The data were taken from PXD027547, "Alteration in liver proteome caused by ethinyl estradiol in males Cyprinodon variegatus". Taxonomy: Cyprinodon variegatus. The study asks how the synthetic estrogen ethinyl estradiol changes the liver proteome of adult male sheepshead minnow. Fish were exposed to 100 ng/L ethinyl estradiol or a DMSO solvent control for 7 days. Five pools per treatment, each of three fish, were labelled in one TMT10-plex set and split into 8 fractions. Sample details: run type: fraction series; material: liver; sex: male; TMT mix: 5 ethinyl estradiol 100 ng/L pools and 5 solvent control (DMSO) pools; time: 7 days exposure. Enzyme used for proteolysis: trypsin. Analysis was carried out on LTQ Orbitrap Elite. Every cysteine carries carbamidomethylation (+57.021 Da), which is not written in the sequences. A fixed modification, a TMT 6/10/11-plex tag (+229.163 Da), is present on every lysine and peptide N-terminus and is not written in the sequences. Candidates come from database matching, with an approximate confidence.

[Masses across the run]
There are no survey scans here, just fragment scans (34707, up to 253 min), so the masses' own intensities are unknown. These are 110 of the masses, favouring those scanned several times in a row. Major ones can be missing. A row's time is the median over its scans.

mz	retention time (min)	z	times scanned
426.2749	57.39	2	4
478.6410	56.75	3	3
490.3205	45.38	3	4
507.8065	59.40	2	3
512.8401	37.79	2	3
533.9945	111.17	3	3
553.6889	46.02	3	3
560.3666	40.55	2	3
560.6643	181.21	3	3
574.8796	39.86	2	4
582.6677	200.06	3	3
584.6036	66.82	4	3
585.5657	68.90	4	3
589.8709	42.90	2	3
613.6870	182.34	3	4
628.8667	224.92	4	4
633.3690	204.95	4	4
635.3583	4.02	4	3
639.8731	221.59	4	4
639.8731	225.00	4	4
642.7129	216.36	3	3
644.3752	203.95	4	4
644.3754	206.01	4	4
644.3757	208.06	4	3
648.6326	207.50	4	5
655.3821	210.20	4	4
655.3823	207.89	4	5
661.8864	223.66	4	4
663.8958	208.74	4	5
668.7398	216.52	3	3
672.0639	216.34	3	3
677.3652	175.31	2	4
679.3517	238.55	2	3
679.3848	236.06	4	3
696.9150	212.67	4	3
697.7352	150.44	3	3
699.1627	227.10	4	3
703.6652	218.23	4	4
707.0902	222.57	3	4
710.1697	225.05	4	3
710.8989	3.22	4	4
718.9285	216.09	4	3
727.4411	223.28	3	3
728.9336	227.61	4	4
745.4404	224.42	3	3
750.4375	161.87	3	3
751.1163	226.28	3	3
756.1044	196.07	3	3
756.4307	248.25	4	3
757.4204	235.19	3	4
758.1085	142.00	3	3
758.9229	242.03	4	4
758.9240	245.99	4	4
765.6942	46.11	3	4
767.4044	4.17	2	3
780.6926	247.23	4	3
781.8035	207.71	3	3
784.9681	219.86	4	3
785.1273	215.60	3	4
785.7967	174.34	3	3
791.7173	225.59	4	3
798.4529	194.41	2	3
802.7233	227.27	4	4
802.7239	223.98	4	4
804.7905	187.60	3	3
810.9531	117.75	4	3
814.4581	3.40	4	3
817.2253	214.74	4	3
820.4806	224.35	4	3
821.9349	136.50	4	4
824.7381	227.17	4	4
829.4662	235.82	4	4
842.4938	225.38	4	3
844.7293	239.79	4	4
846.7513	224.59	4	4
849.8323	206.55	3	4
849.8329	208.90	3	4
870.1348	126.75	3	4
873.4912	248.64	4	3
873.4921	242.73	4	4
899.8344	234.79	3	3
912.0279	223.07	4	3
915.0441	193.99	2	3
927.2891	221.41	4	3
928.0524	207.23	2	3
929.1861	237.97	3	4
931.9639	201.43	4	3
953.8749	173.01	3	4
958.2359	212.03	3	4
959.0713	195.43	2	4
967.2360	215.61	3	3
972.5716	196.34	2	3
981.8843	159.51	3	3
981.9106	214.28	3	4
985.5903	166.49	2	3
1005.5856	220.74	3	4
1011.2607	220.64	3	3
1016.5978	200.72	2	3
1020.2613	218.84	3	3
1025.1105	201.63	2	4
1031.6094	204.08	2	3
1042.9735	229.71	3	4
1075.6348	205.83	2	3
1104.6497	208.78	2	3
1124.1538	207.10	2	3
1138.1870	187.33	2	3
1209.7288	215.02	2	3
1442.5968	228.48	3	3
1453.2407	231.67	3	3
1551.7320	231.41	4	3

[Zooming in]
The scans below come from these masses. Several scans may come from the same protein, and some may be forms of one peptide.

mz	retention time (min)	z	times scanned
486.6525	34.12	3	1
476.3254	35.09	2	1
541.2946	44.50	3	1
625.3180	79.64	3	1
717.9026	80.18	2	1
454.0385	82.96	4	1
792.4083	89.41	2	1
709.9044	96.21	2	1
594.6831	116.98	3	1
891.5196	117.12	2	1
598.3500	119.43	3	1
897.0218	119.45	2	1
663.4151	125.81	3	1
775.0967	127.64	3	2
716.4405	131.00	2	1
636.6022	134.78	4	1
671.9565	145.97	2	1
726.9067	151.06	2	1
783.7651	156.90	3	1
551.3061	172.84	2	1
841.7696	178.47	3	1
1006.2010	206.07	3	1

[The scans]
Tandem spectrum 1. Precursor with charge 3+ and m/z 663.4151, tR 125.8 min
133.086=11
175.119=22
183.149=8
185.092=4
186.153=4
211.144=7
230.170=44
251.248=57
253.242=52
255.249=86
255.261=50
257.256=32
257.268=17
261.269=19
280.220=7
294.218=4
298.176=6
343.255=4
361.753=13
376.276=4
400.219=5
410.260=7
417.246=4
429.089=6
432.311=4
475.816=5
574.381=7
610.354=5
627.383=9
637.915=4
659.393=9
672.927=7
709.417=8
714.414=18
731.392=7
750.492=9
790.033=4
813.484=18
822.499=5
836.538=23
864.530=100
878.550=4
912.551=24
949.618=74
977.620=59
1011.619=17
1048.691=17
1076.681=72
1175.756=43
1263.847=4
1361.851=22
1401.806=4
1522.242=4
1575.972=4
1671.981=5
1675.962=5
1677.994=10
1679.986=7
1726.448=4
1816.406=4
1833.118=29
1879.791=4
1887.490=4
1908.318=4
Labelled peaks: 175.119: y1 +R, 417.246: y3 +LE, 627.383: y5 +PI, 714.414: y6 +S, 813.484: y7 +V, 912.551: y8 +V, 1011.619: y9 +V, 1401.806: y12 +YNL, 294.218: b1 2+ +K, 750.492: b2 +Y, 864.530: b3 +N, 977.620: b4 +L, 1076.681: b5 +V, 1175.756: b6 +V, 637.915: b7 2+ +V, 1361.851: b8 +S, 400.219: y3-NH3, 610.354: y5-NH3, 836.538: a3, 949.618: a4, 1048.691: a5, 183.149: PI-CO internal, 185.092: SP internal, 211.144: PI internal, 298.176: SPI internal, 230.170: tag ion
Top candidate: KYNLVVVSPILER (99%)
Source protein: Beta-ureidopropionase (A0A3Q2FY25)

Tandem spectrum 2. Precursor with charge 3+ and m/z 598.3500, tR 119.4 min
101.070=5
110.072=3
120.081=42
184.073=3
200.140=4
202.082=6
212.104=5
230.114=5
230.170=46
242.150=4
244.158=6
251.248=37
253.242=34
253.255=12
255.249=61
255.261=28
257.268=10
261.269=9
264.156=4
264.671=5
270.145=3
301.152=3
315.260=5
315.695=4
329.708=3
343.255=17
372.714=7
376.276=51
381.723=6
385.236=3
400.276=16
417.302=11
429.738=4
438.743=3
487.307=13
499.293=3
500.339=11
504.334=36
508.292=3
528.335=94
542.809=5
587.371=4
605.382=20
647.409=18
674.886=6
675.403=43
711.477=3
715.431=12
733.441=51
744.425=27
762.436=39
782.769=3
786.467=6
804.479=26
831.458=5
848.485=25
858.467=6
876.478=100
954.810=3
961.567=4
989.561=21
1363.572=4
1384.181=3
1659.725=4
Labelled peaks: 376.276: y1 +K, 504.334: y2 +Q, 605.382: y3 +T, 733.441: y5 +GA, 804.479: y6 +A, 343.255: b1 +L, 400.276: b2 +G, 528.335: b3 +Q, 675.403: b4 +F, 762.436: b5 +S, 876.478: b6 +N, 989.561: b7 +L, 487.307: y2-NH3, 244.158: y2-NH3 2+, 587.371: y3-H2O, 329.708: y4-H2O 2+, 715.431: y5-H2O, 786.467: y6-H2O, 744.425: b5-H2O, 858.467: b6-H2O, 315.260: a1, 500.339: a3, 647.409: a4, 848.485: a6, 961.567: a7, 184.073: SN-H2O internal, 202.082: SN internal, 212.104: TQ-H2O internal, 230.114: TQ internal, 242.150: LAG internal, 301.152: ATQ internal, 101.070: immonium Q, 120.081: immonium F, 230.170: tag ion
Top candidate: LGQFSNLAGATQK (99%)
Source protein: 15-hydroxyprostaglandin dehydrogenase [NAD(+)] (A0A3Q2EKM4)

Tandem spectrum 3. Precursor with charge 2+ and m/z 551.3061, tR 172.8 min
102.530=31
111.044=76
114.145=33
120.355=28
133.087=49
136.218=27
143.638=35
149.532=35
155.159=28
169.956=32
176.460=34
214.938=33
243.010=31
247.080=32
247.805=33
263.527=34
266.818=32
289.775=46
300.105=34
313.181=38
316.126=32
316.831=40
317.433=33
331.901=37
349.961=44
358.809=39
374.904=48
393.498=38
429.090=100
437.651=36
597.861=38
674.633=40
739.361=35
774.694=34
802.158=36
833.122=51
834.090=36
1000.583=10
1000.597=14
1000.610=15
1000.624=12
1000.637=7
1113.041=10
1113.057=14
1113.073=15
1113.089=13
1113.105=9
Labelled peaks: no ion series assigned
Top candidate: unidentified

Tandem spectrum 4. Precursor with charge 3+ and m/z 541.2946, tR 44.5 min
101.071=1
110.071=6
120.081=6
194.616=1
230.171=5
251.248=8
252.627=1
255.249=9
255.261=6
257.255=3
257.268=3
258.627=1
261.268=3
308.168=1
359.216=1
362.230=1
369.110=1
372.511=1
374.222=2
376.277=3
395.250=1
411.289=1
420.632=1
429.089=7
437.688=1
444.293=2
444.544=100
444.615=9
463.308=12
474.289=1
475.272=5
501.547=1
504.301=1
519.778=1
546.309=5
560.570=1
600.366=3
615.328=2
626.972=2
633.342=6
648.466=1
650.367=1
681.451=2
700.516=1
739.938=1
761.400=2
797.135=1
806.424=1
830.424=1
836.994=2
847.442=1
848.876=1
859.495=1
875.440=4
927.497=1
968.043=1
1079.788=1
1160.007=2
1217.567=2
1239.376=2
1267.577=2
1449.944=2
Labelled peaks: 376.277: y1 +K, 463.308: y2 +S, 600.366: y3 +H, 374.222: b2 +GS, 475.272: b3 +T, 546.309: b4 +A, 633.342: b5 +S, 761.400: b6 +Q, 875.440: b7 +N, 615.328: b5-H2O, 847.442: a7, 101.071: immonium Q, 110.071: immonium H, 120.081: immonium F, 230.171: tag ion
Top candidate: GSTASQNFHSK (99%)
Source protein: Cytochrome c oxidase subunit 7B, mitochondrial (A0A3Q2CFT4)

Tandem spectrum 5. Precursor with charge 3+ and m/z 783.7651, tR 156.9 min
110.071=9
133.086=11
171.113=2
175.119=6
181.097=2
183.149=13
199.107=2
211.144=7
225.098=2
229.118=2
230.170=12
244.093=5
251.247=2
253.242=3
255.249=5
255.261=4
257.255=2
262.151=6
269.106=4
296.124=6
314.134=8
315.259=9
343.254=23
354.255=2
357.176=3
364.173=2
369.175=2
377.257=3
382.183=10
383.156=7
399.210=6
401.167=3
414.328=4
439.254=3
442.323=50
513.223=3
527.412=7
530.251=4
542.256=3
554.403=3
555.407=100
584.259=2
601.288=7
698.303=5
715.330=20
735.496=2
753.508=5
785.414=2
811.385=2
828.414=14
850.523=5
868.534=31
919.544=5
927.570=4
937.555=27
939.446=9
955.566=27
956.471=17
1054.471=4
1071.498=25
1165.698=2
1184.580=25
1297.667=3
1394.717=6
Labelled peaks: 175.119: y1 +R, 262.151: y2 +S, 399.210: y3 +H, 530.251: y4 +M, 601.288: y5 +A, 715.330: y6 +N, 828.414: y7 +I, 956.471: y8 +Q, 1071.498: y9 +D, 1184.580: y10 +L, 1297.667: y11 +I, 1394.717: y12 +P, 343.254: b1 +I, 442.323: b2 +V, 555.407: b3 +L, 753.508: b5 +PT, 868.534: b6 +D, 955.566: b7 +S, 1165.698: b9 +PI, 382.183: y3-NH3, 513.223: y4-NH3, 584.259: y5-NH3, 698.303: y6-NH3, 811.385: y7-NH3, 939.446: y8-NH3, 1054.471: y9-NH3, 735.496: b5-H2O, 850.523: b6-H2O, 937.555: b7-H2O, 315.259: a1, 414.328: a2, 527.412: a3, 927.570: a7, 171.113: PT-CO internal, 181.097: PT-H2O internal, 183.149: LP-CO internal, 199.107: PT internal, 211.144: LP internal, 225.098: HS internal, 229.118: LD internal, 244.093: DQ internal, 269.106: MH internal, 296.124: PTD-H2O internal, 314.134: PTD internal, 357.176: LDQ internal, 401.167: PTDS internal, 439.254: PILD internal, 110.071: immonium H, 230.170: tag ion
Top candidate: IVLPTDSPILDQINAMHSR (99%)
Source protein: Beta-ureidopropionase (A0A3Q2FY25)

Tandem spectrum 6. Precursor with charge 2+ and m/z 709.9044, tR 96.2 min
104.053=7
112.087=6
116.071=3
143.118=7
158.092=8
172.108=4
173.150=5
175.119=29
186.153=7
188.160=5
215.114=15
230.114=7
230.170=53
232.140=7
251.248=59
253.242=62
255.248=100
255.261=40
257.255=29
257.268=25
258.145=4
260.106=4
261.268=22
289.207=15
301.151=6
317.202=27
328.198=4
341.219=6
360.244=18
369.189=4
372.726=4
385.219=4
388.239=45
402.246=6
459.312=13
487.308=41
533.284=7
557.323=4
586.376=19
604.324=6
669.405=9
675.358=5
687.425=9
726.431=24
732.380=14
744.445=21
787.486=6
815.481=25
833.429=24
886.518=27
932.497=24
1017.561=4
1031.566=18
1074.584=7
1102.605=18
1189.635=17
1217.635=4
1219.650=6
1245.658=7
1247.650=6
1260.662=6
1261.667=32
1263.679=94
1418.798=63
Labelled peaks: 175.119: y1 +R, 232.140: y2 +G, 402.246: y4 +GI, 533.284: y5 +M, 604.324: y6 +A, 675.358: y7 +A, 732.380: y8 +G, 833.429: y9 +T, 932.497: y10 +V, 1031.566: y11 +V, 1102.605: y12 +A, 317.202: b1 +S, 388.239: b2 +A, 487.308: b3 +V, 586.376: b4 +V, 687.425: b5 +T, 744.445: b6 +G, 815.481: b7 +A, 886.518: b8 +A, 1017.561: b9 +M, 1074.584: b10 +G, 158.092: y1-NH3, 215.114: y2-NH3, 328.198: y3-NH3, 385.219: y4-NH3, 726.431: b6-H2O, 289.207: a1, 360.244: a2, 459.312: a3, 787.486: a7, 1418.798: precursor, 230.114: TGA internal, 258.145: VTG internal, 260.106: AMG internal, 301.151: TGAA internal, 104.053: immonium M, 112.087: immonium R-NH3, 230.170: tag ion
Top candidate: SAVVTGAAMGIGR (99%)
Source protein: 15-hydroxyprostaglandin dehydrogenase [NAD(+)] (A0A3Q2EKM4)

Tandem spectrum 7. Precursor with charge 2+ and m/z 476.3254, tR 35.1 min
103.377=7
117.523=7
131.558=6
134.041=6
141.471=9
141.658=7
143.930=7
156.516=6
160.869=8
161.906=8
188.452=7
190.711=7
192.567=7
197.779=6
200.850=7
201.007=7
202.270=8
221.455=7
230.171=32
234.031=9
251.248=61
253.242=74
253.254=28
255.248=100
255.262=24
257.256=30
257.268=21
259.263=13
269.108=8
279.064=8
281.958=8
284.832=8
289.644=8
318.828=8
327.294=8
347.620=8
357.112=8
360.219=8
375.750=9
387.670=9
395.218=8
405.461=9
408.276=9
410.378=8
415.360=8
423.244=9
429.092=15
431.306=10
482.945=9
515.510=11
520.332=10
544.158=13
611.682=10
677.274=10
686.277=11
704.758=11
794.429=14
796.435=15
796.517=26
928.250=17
Labelled peaks: no ion series assigned
Top candidate: no peptide assigned

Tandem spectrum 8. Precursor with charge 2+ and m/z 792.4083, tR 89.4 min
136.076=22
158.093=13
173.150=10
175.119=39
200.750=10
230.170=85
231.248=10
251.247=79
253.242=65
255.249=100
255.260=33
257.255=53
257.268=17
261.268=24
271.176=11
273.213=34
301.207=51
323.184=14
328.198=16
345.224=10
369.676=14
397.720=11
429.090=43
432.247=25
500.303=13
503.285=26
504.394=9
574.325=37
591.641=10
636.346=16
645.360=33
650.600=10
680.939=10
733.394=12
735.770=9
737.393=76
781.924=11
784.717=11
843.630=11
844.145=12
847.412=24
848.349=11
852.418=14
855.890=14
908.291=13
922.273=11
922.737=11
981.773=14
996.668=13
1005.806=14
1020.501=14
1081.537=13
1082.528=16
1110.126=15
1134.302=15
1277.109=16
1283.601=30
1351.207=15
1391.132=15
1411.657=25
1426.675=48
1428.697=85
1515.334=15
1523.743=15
Labelled peaks: 175.119: y1 +R, 345.224: y3 +GI, 636.346: y6 +AGY, 737.393: y7 +T, 852.418: y8 +D, 1081.537: y11 +AAS, 1283.601: y13 +MA, 301.207: b1 +A, 432.247: b2 +M, 503.285: b3 +A, 574.325: b4 +A, 645.360: b5 +A, 847.412: b7 +SD, 158.093: y1-NH3, 271.176: y2-NH3, 328.198: y3-NH3, 273.213: a1, 136.076: immonium Y, 230.170: tag ion
Top candidate: AMAAASDTAGYGIR (99%)
Source protein: 15-hydroxyprostaglandin dehydrogenase [NAD(+)] (A0A3Q2EKM4)

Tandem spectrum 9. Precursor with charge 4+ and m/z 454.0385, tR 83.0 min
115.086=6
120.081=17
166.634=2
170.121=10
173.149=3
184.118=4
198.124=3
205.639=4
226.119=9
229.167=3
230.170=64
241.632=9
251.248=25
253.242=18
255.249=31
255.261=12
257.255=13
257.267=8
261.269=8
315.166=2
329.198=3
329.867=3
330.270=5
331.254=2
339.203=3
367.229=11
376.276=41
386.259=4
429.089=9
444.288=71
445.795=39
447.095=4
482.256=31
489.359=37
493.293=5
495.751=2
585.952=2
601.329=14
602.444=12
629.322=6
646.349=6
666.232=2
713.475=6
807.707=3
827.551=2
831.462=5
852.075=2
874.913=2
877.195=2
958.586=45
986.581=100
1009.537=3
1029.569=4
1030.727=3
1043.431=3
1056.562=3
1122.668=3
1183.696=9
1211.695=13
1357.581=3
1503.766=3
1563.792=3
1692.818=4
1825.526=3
Labelled peaks: 376.276: y1 +K, 489.359: y2 +I, 602.444: y3 +I, 827.551: y5 +PQ, 367.229: b1 +H, 184.118: b1 2+, 482.256: b2 +D, 241.632: b2 2+, 629.322: b3 +F, 315.166: b3 2+, 986.581: b4 +K, 1211.695: b6 +PQ, 713.475: y4-NH3, 601.329: a3, 958.586: a4, 1183.696: a6, 339.203: PQI internal, 120.081: immonium F, 230.170: tag ion
Top candidate: HDFKPQIIK (99%)
Source protein: Beta-ureidopropionase (A0A3Q2FY25)

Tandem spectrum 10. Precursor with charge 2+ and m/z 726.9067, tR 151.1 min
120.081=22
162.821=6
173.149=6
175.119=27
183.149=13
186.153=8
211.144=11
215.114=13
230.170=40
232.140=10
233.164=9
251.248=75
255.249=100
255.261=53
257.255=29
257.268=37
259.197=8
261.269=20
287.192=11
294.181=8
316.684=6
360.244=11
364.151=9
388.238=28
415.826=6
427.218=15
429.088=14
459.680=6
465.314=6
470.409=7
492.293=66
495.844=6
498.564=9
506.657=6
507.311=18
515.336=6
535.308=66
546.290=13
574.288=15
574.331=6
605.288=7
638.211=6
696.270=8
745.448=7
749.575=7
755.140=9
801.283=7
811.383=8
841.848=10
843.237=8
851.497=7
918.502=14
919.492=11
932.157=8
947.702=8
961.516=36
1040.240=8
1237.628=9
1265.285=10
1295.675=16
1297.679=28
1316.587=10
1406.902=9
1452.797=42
Labelled peaks: 175.119: y1 +R, 232.140: y2 +G, 492.293: y4 +FI, 918.502: y8, 287.192: b1 +G, 388.238: b2 +T, 535.308: b3 +F, 745.448: b5 +PL, 961.516: b7 +TD, 215.114: y2-NH3, 259.197: a1, 360.244: a2, 507.311: a3, 1452.797: precursor, 364.151: TDF internal, 427.218: PLTD internal, 574.288: PLTDF internal, 120.081: immonium F, 230.170: tag ion
Top candidate: GTFPLTDFIGR (99%)
Source protein: Phytanoyl-CoA dioxygenase domain-containing protein 1 (A0A3Q2FXS6)

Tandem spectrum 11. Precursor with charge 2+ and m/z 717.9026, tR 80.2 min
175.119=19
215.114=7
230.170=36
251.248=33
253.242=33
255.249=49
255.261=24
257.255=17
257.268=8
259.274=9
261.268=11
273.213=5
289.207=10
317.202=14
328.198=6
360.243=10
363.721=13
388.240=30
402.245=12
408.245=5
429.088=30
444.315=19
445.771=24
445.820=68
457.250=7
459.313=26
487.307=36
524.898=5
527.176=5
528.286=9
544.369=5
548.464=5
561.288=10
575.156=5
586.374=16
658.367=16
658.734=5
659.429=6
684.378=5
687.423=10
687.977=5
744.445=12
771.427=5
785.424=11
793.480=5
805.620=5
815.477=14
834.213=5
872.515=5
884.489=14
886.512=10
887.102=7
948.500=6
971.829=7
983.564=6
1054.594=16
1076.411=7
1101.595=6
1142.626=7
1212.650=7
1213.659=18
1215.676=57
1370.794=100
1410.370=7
Relative to scan 6, this peptide measures about 16.00 Da heavier. Recurring here: scan 6's b3, b4, b5, b6, b7, b8, y1 and y4. Shifted by that mass: scan 6's y10 to 948.500.
Labelled peaks: 175.119: y1 +R, 402.245: y4 +GIG, 948.500: y10, 317.202: b1 +S, 388.240: b2 +A, 487.307: b3 +V, 586.374: b4 +V, 687.423: b5 +T, 744.445: b6 +G, 815.477: b7 +A, 886.512: b8 +A, 215.114: y2-NH3, 328.198: y3-NH3, 684.378: y8-CH4SO, 785.424: y9-CH4SO, 884.489: y10-CH4SO, 983.564: y11-CH4SO, 1054.594: y12-CH4SO, 289.207: a1, 360.243: a2, 459.313: a3, 659.429: a5, 230.170: tag ion
Top candidate: SAVVTGAAM[Oxidation]GIGR (99%)
Source protein: 15-hydroxyprostaglandin dehydrogenase [NAD(+)] (A0A3Q2EKM4)

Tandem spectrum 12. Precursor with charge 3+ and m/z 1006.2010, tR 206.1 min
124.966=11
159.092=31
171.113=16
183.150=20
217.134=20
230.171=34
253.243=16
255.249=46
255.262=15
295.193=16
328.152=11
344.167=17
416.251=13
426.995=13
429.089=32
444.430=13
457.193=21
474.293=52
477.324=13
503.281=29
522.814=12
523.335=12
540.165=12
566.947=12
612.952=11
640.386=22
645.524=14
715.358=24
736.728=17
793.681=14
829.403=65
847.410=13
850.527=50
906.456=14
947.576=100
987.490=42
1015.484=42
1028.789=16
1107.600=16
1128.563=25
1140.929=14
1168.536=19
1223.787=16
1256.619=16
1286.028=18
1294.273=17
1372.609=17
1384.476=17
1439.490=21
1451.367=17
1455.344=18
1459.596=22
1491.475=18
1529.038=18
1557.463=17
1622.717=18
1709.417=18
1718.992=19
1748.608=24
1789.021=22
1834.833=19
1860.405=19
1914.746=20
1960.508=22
Labelled peaks: 477.324: y2 +TK, 640.386: y3 +Y, 850.527: y5 +PL, 947.576: y6 +P, 474.293: y6 2+, 416.251: b1 +W, 503.281: b2 +S, 715.358: b4 +PD, 829.403: b5 +N, 1015.484: b6 +W, 1128.563: b7 +L, 1256.619: b8 +Q, 987.490: a6, 328.152: PTE internal, 457.193: PTEE internal, 159.092: immonium W, 230.171: tag ion
Top candidate: WSPDNWLQPTEELPFPPLYTK (99%)
Source protein: Phytanoyl-CoA dioxygenase domain-containing protein 1 (A0A3Q2FXS6)

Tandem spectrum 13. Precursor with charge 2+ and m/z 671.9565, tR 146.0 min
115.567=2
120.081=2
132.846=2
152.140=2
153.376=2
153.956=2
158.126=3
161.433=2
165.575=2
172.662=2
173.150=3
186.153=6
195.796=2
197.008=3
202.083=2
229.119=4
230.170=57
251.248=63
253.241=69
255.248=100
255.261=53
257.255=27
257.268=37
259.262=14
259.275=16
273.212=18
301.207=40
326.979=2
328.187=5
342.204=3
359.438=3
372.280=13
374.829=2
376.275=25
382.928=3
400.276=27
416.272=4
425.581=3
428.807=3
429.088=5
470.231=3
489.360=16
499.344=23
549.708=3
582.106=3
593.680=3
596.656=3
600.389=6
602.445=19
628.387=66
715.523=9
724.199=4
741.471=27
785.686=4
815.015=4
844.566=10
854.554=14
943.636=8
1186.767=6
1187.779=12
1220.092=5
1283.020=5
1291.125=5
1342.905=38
Labelled peaks: 376.275: y1 +K, 489.360: y2 +L, 602.445: y3 +L, 715.523: y4 +I, 844.566: y5 +E, 943.636: y6 +V, 301.207: b1 +A, 400.276: b2 +V, 499.344: b3 +V, 628.387: b4 +E, 741.471: b5 +I, 854.554: b6 +L, 273.212: a1, 372.280: a2, 600.389: a4, 1342.905: precursor, 328.187: VVE internal, 342.204: VEI internal, 230.170: tag ion
Top candidate: AVVEILLK (99%)
Source protein: 15-hydroxyprostaglandin dehydrogenase [NAD(+)] (A0A3Q2EKM4)

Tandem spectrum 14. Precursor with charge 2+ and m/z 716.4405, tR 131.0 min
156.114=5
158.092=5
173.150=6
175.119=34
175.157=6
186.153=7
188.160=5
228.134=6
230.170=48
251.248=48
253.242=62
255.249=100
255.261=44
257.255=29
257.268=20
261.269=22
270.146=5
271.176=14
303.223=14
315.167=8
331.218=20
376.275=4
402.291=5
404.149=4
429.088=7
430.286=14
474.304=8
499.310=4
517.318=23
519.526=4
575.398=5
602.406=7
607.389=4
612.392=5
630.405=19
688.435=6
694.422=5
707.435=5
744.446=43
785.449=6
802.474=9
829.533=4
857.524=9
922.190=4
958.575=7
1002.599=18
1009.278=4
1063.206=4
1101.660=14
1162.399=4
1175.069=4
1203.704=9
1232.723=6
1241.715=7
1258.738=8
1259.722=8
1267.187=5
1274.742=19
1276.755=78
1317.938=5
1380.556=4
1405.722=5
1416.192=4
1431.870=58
Labelled peaks: 175.119: y1 +R, 474.304: y4 +SVI, 688.435: y6 +LT, 802.474: y7 +N, 1002.599: y9 +SI, 1101.660: y10 +V, 331.218: b1 +T, 430.286: b2 +V, 517.318: b3 +S, 630.405: b4 +I, 744.446: b5 +N, 857.524: b6 +L, 958.575: b7 +T, 158.092: y1-NH3, 271.176: y2-NH3, 785.449: y7-NH3, 499.310: b3-H2O, 612.392: b4-H2O, 303.223: a1, 402.291: a2, 602.406: a4, 829.533: a6, 707.435: precursor-H2O 2+, 1431.870: precursor, 315.167: SIN internal, 230.170: tag ion
Top candidate: TVSINLTSVIR (99%)
Source protein: 15-hydroxyprostaglandin dehydrogenase [NAD(+)] (A0A3Q2EKM4)

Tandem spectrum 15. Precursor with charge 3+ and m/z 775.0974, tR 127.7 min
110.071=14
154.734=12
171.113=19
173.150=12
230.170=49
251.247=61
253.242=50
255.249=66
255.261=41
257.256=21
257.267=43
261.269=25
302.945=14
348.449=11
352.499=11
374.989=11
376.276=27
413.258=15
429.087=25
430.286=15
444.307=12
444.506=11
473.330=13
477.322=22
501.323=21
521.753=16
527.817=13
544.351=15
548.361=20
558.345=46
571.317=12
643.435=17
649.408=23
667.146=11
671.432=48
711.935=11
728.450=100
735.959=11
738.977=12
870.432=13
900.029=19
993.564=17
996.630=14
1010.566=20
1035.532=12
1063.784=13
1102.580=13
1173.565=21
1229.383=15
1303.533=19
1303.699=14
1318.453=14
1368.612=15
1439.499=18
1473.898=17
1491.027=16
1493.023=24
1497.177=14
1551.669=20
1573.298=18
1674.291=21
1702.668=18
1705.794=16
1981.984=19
Labelled peaks: 376.276: y1 +K, 477.322: y2 +T, 548.361: y3 +A, 649.408: y4 +T, 1010.566: y7 +PTY, 430.286: b2 +SL, 501.323: b3 +A, 558.345: b4 +G, 671.432: b5 +L, 728.450: b6 +G, 473.330: a3, 643.435: a5, 230.170: tag ion
Top candidate: SLAGLGPLQSCPTYTATK (99%)
Source protein: 15-hydroxyprostaglandin dehydrogenase [NAD(+)] (A0A3Q2EKM4)

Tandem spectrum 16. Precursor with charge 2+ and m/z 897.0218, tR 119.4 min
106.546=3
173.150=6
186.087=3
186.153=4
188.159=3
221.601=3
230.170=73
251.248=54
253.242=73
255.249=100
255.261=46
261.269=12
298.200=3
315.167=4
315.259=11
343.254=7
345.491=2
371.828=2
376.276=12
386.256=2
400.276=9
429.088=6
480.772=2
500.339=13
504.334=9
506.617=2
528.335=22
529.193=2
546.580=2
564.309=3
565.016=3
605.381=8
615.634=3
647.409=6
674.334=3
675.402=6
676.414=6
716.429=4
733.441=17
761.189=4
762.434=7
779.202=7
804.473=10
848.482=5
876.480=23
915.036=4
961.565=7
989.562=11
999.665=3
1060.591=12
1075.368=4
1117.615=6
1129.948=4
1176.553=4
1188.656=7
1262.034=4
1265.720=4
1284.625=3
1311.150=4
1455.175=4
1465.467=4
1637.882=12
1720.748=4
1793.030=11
The same neutral mass as scan 2, at another charge and at about the same time. Shared peaks include that scan's b5, b6, b7, y1, y2, y3, y5 and y6.
Labelled peaks: 376.276: y1 +K, 504.334: y2 +Q, 605.381: y3 +T, 676.414: y4 +A, 733.441: y5 +G, 804.473: y6 +A, 343.254: b1 +L, 400.276: b2 +G, 528.335: b3 +Q, 675.402: b4 +F, 762.434: b5 +S, 876.480: b6 +N, 989.562: b7 +L, 1060.591: b8 +A, 1117.615: b9 +G, 1188.656: b10 +A, 315.259: a1, 500.339: a3, 647.409: a4, 848.482: a6, 961.565: a7, 1793.030: precursor, 315.167: SNL internal, 230.170: tag ion
Top candidate: LGQFSNLAGATQK (99%)
Source protein: 15-hydroxyprostaglandin dehydrogenase [NAD(+)] (A0A3Q2EKM4)

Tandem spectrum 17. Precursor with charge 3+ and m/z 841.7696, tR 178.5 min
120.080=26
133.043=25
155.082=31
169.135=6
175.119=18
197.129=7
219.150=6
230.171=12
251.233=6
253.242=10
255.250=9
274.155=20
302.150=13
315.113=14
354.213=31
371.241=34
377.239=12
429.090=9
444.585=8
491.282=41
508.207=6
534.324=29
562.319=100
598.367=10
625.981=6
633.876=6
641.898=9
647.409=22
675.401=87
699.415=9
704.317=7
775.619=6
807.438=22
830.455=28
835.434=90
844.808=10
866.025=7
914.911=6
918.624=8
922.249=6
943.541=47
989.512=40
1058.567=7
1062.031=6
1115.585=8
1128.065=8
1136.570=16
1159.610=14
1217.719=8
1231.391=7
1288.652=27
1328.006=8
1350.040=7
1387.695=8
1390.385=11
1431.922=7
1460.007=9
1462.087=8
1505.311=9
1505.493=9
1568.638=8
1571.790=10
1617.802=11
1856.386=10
Labelled peaks: 175.119: y1 +R, 371.241: y3 +PV, 598.367: y5 +NI, 699.415: y6 +T, 830.455: y7 +M, 943.541: y8 +L, 1058.567: y9 +D, 1159.610: y10 +T, 1288.652: y11 +E, 377.239: b1 +F, 491.282: b2 +N, 562.319: b3 +A, 675.401: b4 +I, 835.434: b5 +C, 989.512: b7 +PG, 1136.570: b8 +F, 354.213: y3-NH3, 534.324: a3, 647.409: a4, 807.438: a5, 155.082: PG internal, 169.135: PV-CO internal, 197.129: PV internal, 302.150: PGF internal, 315.113: CPG internal, 120.080: immonium F, 133.043: immonium C(cam), 230.171: tag ion
Top candidate: FNAICPGFVETDLMTNIPVR (99%)
Source protein: 15-hydroxyprostaglandin dehydrogenase [NAD(+)] (A0A3Q2EKM4)

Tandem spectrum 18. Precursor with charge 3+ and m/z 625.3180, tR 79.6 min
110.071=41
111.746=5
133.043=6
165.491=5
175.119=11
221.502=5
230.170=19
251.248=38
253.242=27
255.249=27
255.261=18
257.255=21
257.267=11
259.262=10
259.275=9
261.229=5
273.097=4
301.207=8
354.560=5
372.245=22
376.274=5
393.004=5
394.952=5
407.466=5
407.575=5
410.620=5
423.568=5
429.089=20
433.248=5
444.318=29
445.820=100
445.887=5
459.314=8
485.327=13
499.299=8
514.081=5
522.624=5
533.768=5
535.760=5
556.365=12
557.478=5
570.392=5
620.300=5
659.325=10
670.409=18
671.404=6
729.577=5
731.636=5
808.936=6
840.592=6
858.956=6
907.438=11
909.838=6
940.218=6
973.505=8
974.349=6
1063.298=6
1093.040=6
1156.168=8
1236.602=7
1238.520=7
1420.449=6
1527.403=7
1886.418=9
Labelled peaks: 175.119: y1 +R, 499.299: y4 +PIN, 659.325: y5 +C, 907.438: y7 +FT, 301.207: b1 +A, 372.245: b2 +A, 485.327: b3 +I, 556.365: b4 +A, 670.409: b5 +N, 110.071: immonium H, 133.043: immonium C(cam), 230.170: tag ion
Top candidate: AAIANHCFTCPINR (99%)
Source protein: Beta-ureidopropionase (A0A3Q2FY25)

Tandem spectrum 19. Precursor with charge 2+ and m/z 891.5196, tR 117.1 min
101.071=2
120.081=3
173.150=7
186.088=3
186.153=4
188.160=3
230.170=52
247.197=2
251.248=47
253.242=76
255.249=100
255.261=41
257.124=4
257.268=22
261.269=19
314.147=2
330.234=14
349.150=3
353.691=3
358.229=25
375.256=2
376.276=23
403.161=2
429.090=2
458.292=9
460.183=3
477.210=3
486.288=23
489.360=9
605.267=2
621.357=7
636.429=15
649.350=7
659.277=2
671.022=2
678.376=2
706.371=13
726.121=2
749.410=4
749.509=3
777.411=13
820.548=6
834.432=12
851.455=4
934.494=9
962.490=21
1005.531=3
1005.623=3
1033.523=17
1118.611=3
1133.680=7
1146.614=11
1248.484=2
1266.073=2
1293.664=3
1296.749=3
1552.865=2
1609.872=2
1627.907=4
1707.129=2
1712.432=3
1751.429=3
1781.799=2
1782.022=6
Labelled peaks: 376.276: y1 +K, 489.360: y2 +I, 636.429: y3 +F, 749.509: y4 +L, 820.548: y5 +A, 1005.623: y7 +GQ, 1133.680: y9 +GA, 1296.749: y10 +Y, 358.229: b1 +Q, 486.288: b2 +Q, 649.350: b3 +Y, 706.371: b4 +G, 777.411: b5 +A, 834.432: b6 +G, 962.490: b7 +Q, 1033.523: b8 +A, 1146.614: b9 +L, 1293.664: b10 +F, 330.234: a1, 458.292: a2, 621.357: a3, 678.376: a4, 749.410: a5, 934.494: a7, 1005.531: a8, 1118.611: a9, 1782.022: precursor, 186.088: GAG internal, 257.124: AGQ internal, 314.147: GAGQ internal, 349.150: QYG internal, 101.071: immonium Q, 120.081: immonium F, 230.170: tag ion
Top candidate: QQYGAGQALFIK (99%)
Source protein: 15-hydroxyprostaglandin dehydrogenase [NAD(+)] (A0A3Q2EKM4)

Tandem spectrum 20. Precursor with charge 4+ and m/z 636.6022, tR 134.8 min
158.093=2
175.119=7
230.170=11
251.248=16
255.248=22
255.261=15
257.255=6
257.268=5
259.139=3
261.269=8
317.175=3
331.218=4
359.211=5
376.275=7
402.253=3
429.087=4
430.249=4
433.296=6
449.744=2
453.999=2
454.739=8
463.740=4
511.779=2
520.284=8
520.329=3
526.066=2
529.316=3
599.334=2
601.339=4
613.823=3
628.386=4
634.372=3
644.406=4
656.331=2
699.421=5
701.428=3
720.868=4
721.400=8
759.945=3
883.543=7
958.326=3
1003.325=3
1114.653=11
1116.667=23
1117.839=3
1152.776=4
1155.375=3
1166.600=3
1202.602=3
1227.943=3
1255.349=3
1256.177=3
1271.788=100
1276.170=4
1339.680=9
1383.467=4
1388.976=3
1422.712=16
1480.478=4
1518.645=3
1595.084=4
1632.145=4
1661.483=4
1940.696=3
Labelled peaks: 376.275: y1 +K, 433.296: y2 +G, 520.329: y3 +S, 634.372: y4 +N, 721.400: y5 +S, 359.211: b1 +E, 601.339: b3 +EL, 463.740: b6 2+ +HST, 520.284: b7 2+ +L, 1339.680: b9 +WN, 720.868: b10 2+ +T, 454.739: b6-H2O 2+, 1422.712: b10-H2O, 331.218: a1, 230.170: tag ion
Top candidate: EELHSTLWNTAVVISNSGK (99%)
Source protein: Beta-ureidopropionase (A0A3Q2FY25)

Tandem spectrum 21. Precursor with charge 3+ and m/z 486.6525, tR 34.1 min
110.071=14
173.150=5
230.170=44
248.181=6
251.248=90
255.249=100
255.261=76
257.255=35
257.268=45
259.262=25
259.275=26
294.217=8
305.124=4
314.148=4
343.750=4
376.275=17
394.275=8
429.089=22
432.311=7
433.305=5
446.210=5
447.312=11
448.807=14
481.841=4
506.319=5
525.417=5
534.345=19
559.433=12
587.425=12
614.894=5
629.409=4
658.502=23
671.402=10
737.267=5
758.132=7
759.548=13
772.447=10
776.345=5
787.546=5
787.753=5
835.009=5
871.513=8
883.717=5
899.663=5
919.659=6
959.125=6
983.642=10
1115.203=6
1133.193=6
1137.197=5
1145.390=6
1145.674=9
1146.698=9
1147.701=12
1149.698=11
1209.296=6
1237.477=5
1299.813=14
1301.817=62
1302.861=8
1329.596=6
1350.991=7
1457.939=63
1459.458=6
Labelled peaks: 376.275: y1 +K, 447.312: y2 +A, 534.345: y3 +S, 671.402: y4 +H, 772.447: y5 +T, 871.513: y6 +V, 587.425: b1 +K, 294.217: b1 2+, 343.750: b2 2+ +V, 787.546: b3 +T, 394.275: b3 2+, 506.319: b5 2+ +HS, 559.433: a1, 658.502: a2, 759.548: a3, 1457.939: precursor, 110.071: immonium H, 230.170: tag ion
Top candidate: KVTHSAK (99%)
Source protein: Phytanoyl-CoA dioxygenase domain-containing protein 1 (A0A3Q2FXS6)

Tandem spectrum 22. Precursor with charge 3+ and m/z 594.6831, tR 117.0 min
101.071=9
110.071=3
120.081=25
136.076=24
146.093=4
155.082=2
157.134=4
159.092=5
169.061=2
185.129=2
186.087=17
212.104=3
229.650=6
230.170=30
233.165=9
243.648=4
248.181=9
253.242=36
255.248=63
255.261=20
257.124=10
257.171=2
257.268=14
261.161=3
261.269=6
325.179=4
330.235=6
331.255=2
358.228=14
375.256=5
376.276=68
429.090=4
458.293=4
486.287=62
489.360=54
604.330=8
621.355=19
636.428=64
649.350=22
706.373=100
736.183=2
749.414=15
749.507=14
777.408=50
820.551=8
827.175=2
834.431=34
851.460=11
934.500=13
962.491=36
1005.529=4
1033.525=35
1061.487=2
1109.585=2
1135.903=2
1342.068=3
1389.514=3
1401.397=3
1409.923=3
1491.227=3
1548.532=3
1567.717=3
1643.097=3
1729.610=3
Same neutral mass as scan 19, at another charge and at about the same time. The peaks in common include scan 19's b6, b7, b8, y1, y2, y3, y4 and y5.
Labelled peaks: 376.276: y1 +K, 489.360: y2 +I, 636.428: y3 +F, 749.507: y4 +L, 375.256: y4 2+, 820.551: y5 +A, 358.228: b1 +Q, 486.287: b2 +Q, 649.350: b3 +Y, 706.373: b4 +G, 777.408: b5 +A, 834.431: b6 +G, 962.491: b7 +Q, 1033.525: b8 +A, 330.235: a1, 458.293: a2, 621.355: a3, 749.414: a5, 934.500: a7, 1005.529: a8, 157.134: AL-CO internal, 185.129: AL internal, 186.087: GQ internal, 233.165: LF-CO internal, 257.124: AGQ internal, 261.161: LF internal, 101.071: immonium Q, 120.081: immonium F, 136.076: immonium Y, 230.170: tag ion
Top candidate: QQYGAGQALFIK (99%)
Source protein: 15-hydroxyprostaglandin dehydrogenase [NAD(+)] (A0A3Q2EKM4)

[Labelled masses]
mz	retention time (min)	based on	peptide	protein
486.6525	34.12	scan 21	KVTHSAK	Phytanoyl-CoA dioxygenase domain-containing protein 1 (A0A3Q2FXS6)
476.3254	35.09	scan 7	unknown	-
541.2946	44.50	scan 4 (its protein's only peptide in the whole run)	GSTASQNFHSK	Cytochrome c oxidase subunit 7B, mitochondrial (A0A3Q2CFT4) (rests on one peptide)
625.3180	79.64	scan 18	AAIANHCFTCPINR	Beta-ureidopropionase (A0A3Q2FY25)
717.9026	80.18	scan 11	SAVVTGAAM[Oxidation]GIGR	15-hydroxyprostaglandin dehydrogenase [NAD(+)] (A0A3Q2EKM4)
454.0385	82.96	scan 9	HDFKPQIIK	Beta-ureidopropionase (A0A3Q2FY25)
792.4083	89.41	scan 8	AMAAASDTAGYGIR	15-hydroxyprostaglandin dehydrogenase [NAD(+)] (A0A3Q2EKM4)
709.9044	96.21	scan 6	SAVVTGAAMGIGR	15-hydroxyprostaglandin dehydrogenase [NAD(+)] (A0A3Q2EKM4)
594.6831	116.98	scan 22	QQYGAGQALFIK	15-hydroxyprostaglandin dehydrogenase [NAD(+)] (A0A3Q2EKM4)
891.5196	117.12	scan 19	QQYGAGQALFIK	15-hydroxyprostaglandin dehydrogenase [NAD(+)] (A0A3Q2EKM4)
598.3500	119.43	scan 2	LGQFSNLAGATQK	15-hydroxyprostaglandin dehydrogenase [NAD(+)] (A0A3Q2EKM4)
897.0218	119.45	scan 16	LGQFSNLAGATQK	15-hydroxyprostaglandin dehydrogenase [NAD(+)] (A0A3Q2EKM4)
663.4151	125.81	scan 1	KYNLVVVSPILER	Beta-ureidopropionase (A0A3Q2FY25)
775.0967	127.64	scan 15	SLAGLGPLQSCPTYTATK	15-hydroxyprostaglandin dehydrogenase [NAD(+)] (A0A3Q2EKM4)
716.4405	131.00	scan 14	TVSINLTSVIR	15-hydroxyprostaglandin dehydrogenase [NAD(+)] (A0A3Q2EKM4)
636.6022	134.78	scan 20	EELHSTLWNTAVVISNSGK	Beta-ureidopropionase (A0A3Q2FY25)
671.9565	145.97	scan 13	AVVEILLK	15-hydroxyprostaglandin dehydrogenase [NAD(+)] (A0A3Q2EKM4)
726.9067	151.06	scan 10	GTFPLTDFIGR	Phytanoyl-CoA dioxygenase domain-containing protein 1 (A0A3Q2FXS6)
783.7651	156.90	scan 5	IVLPTDSPILDQINAMHSR	Beta-ureidopropionase (A0A3Q2FY25)
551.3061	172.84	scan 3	unknown	-
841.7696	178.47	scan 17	FNAICPGFVETDLMTNIPVR	15-hydroxyprostaglandin dehydrogenase [NAD(+)] (A0A3Q2EKM4)
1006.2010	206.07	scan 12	WSPDNWLQPTEELPFPPLYTK	Phytanoyl-CoA dioxygenase domain-containing protein 1 (A0A3Q2FXS6)

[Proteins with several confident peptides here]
- Scans 1, 5, 9, 18 and 20: 5 peptides of Beta-ureidopropionase (A0A3Q2FY25). These scans cover residues 81-99, 157-188, 274-287 and 374-382 of its 383 residues.
- Scans 2, 6, 8, 11, 13, 14, 15, 16, 17, 19 and 22: 8 peptides of 15-hydroxyprostaglandin dehydrogenase [NAD(+)] (A0A3Q2EKM4). These scans cover residues 7-27, 51-62, 103-113, 138-155 and 164-210 of its 258 residues.
- Scans 10, 12 and 21: 3 peptides of Phytanoyl-CoA dioxygenase domain-containing protein 1 (A0A3Q2FXS6). These scans cover residues 134-140, 226-236 and 290-310 of its 310 residues.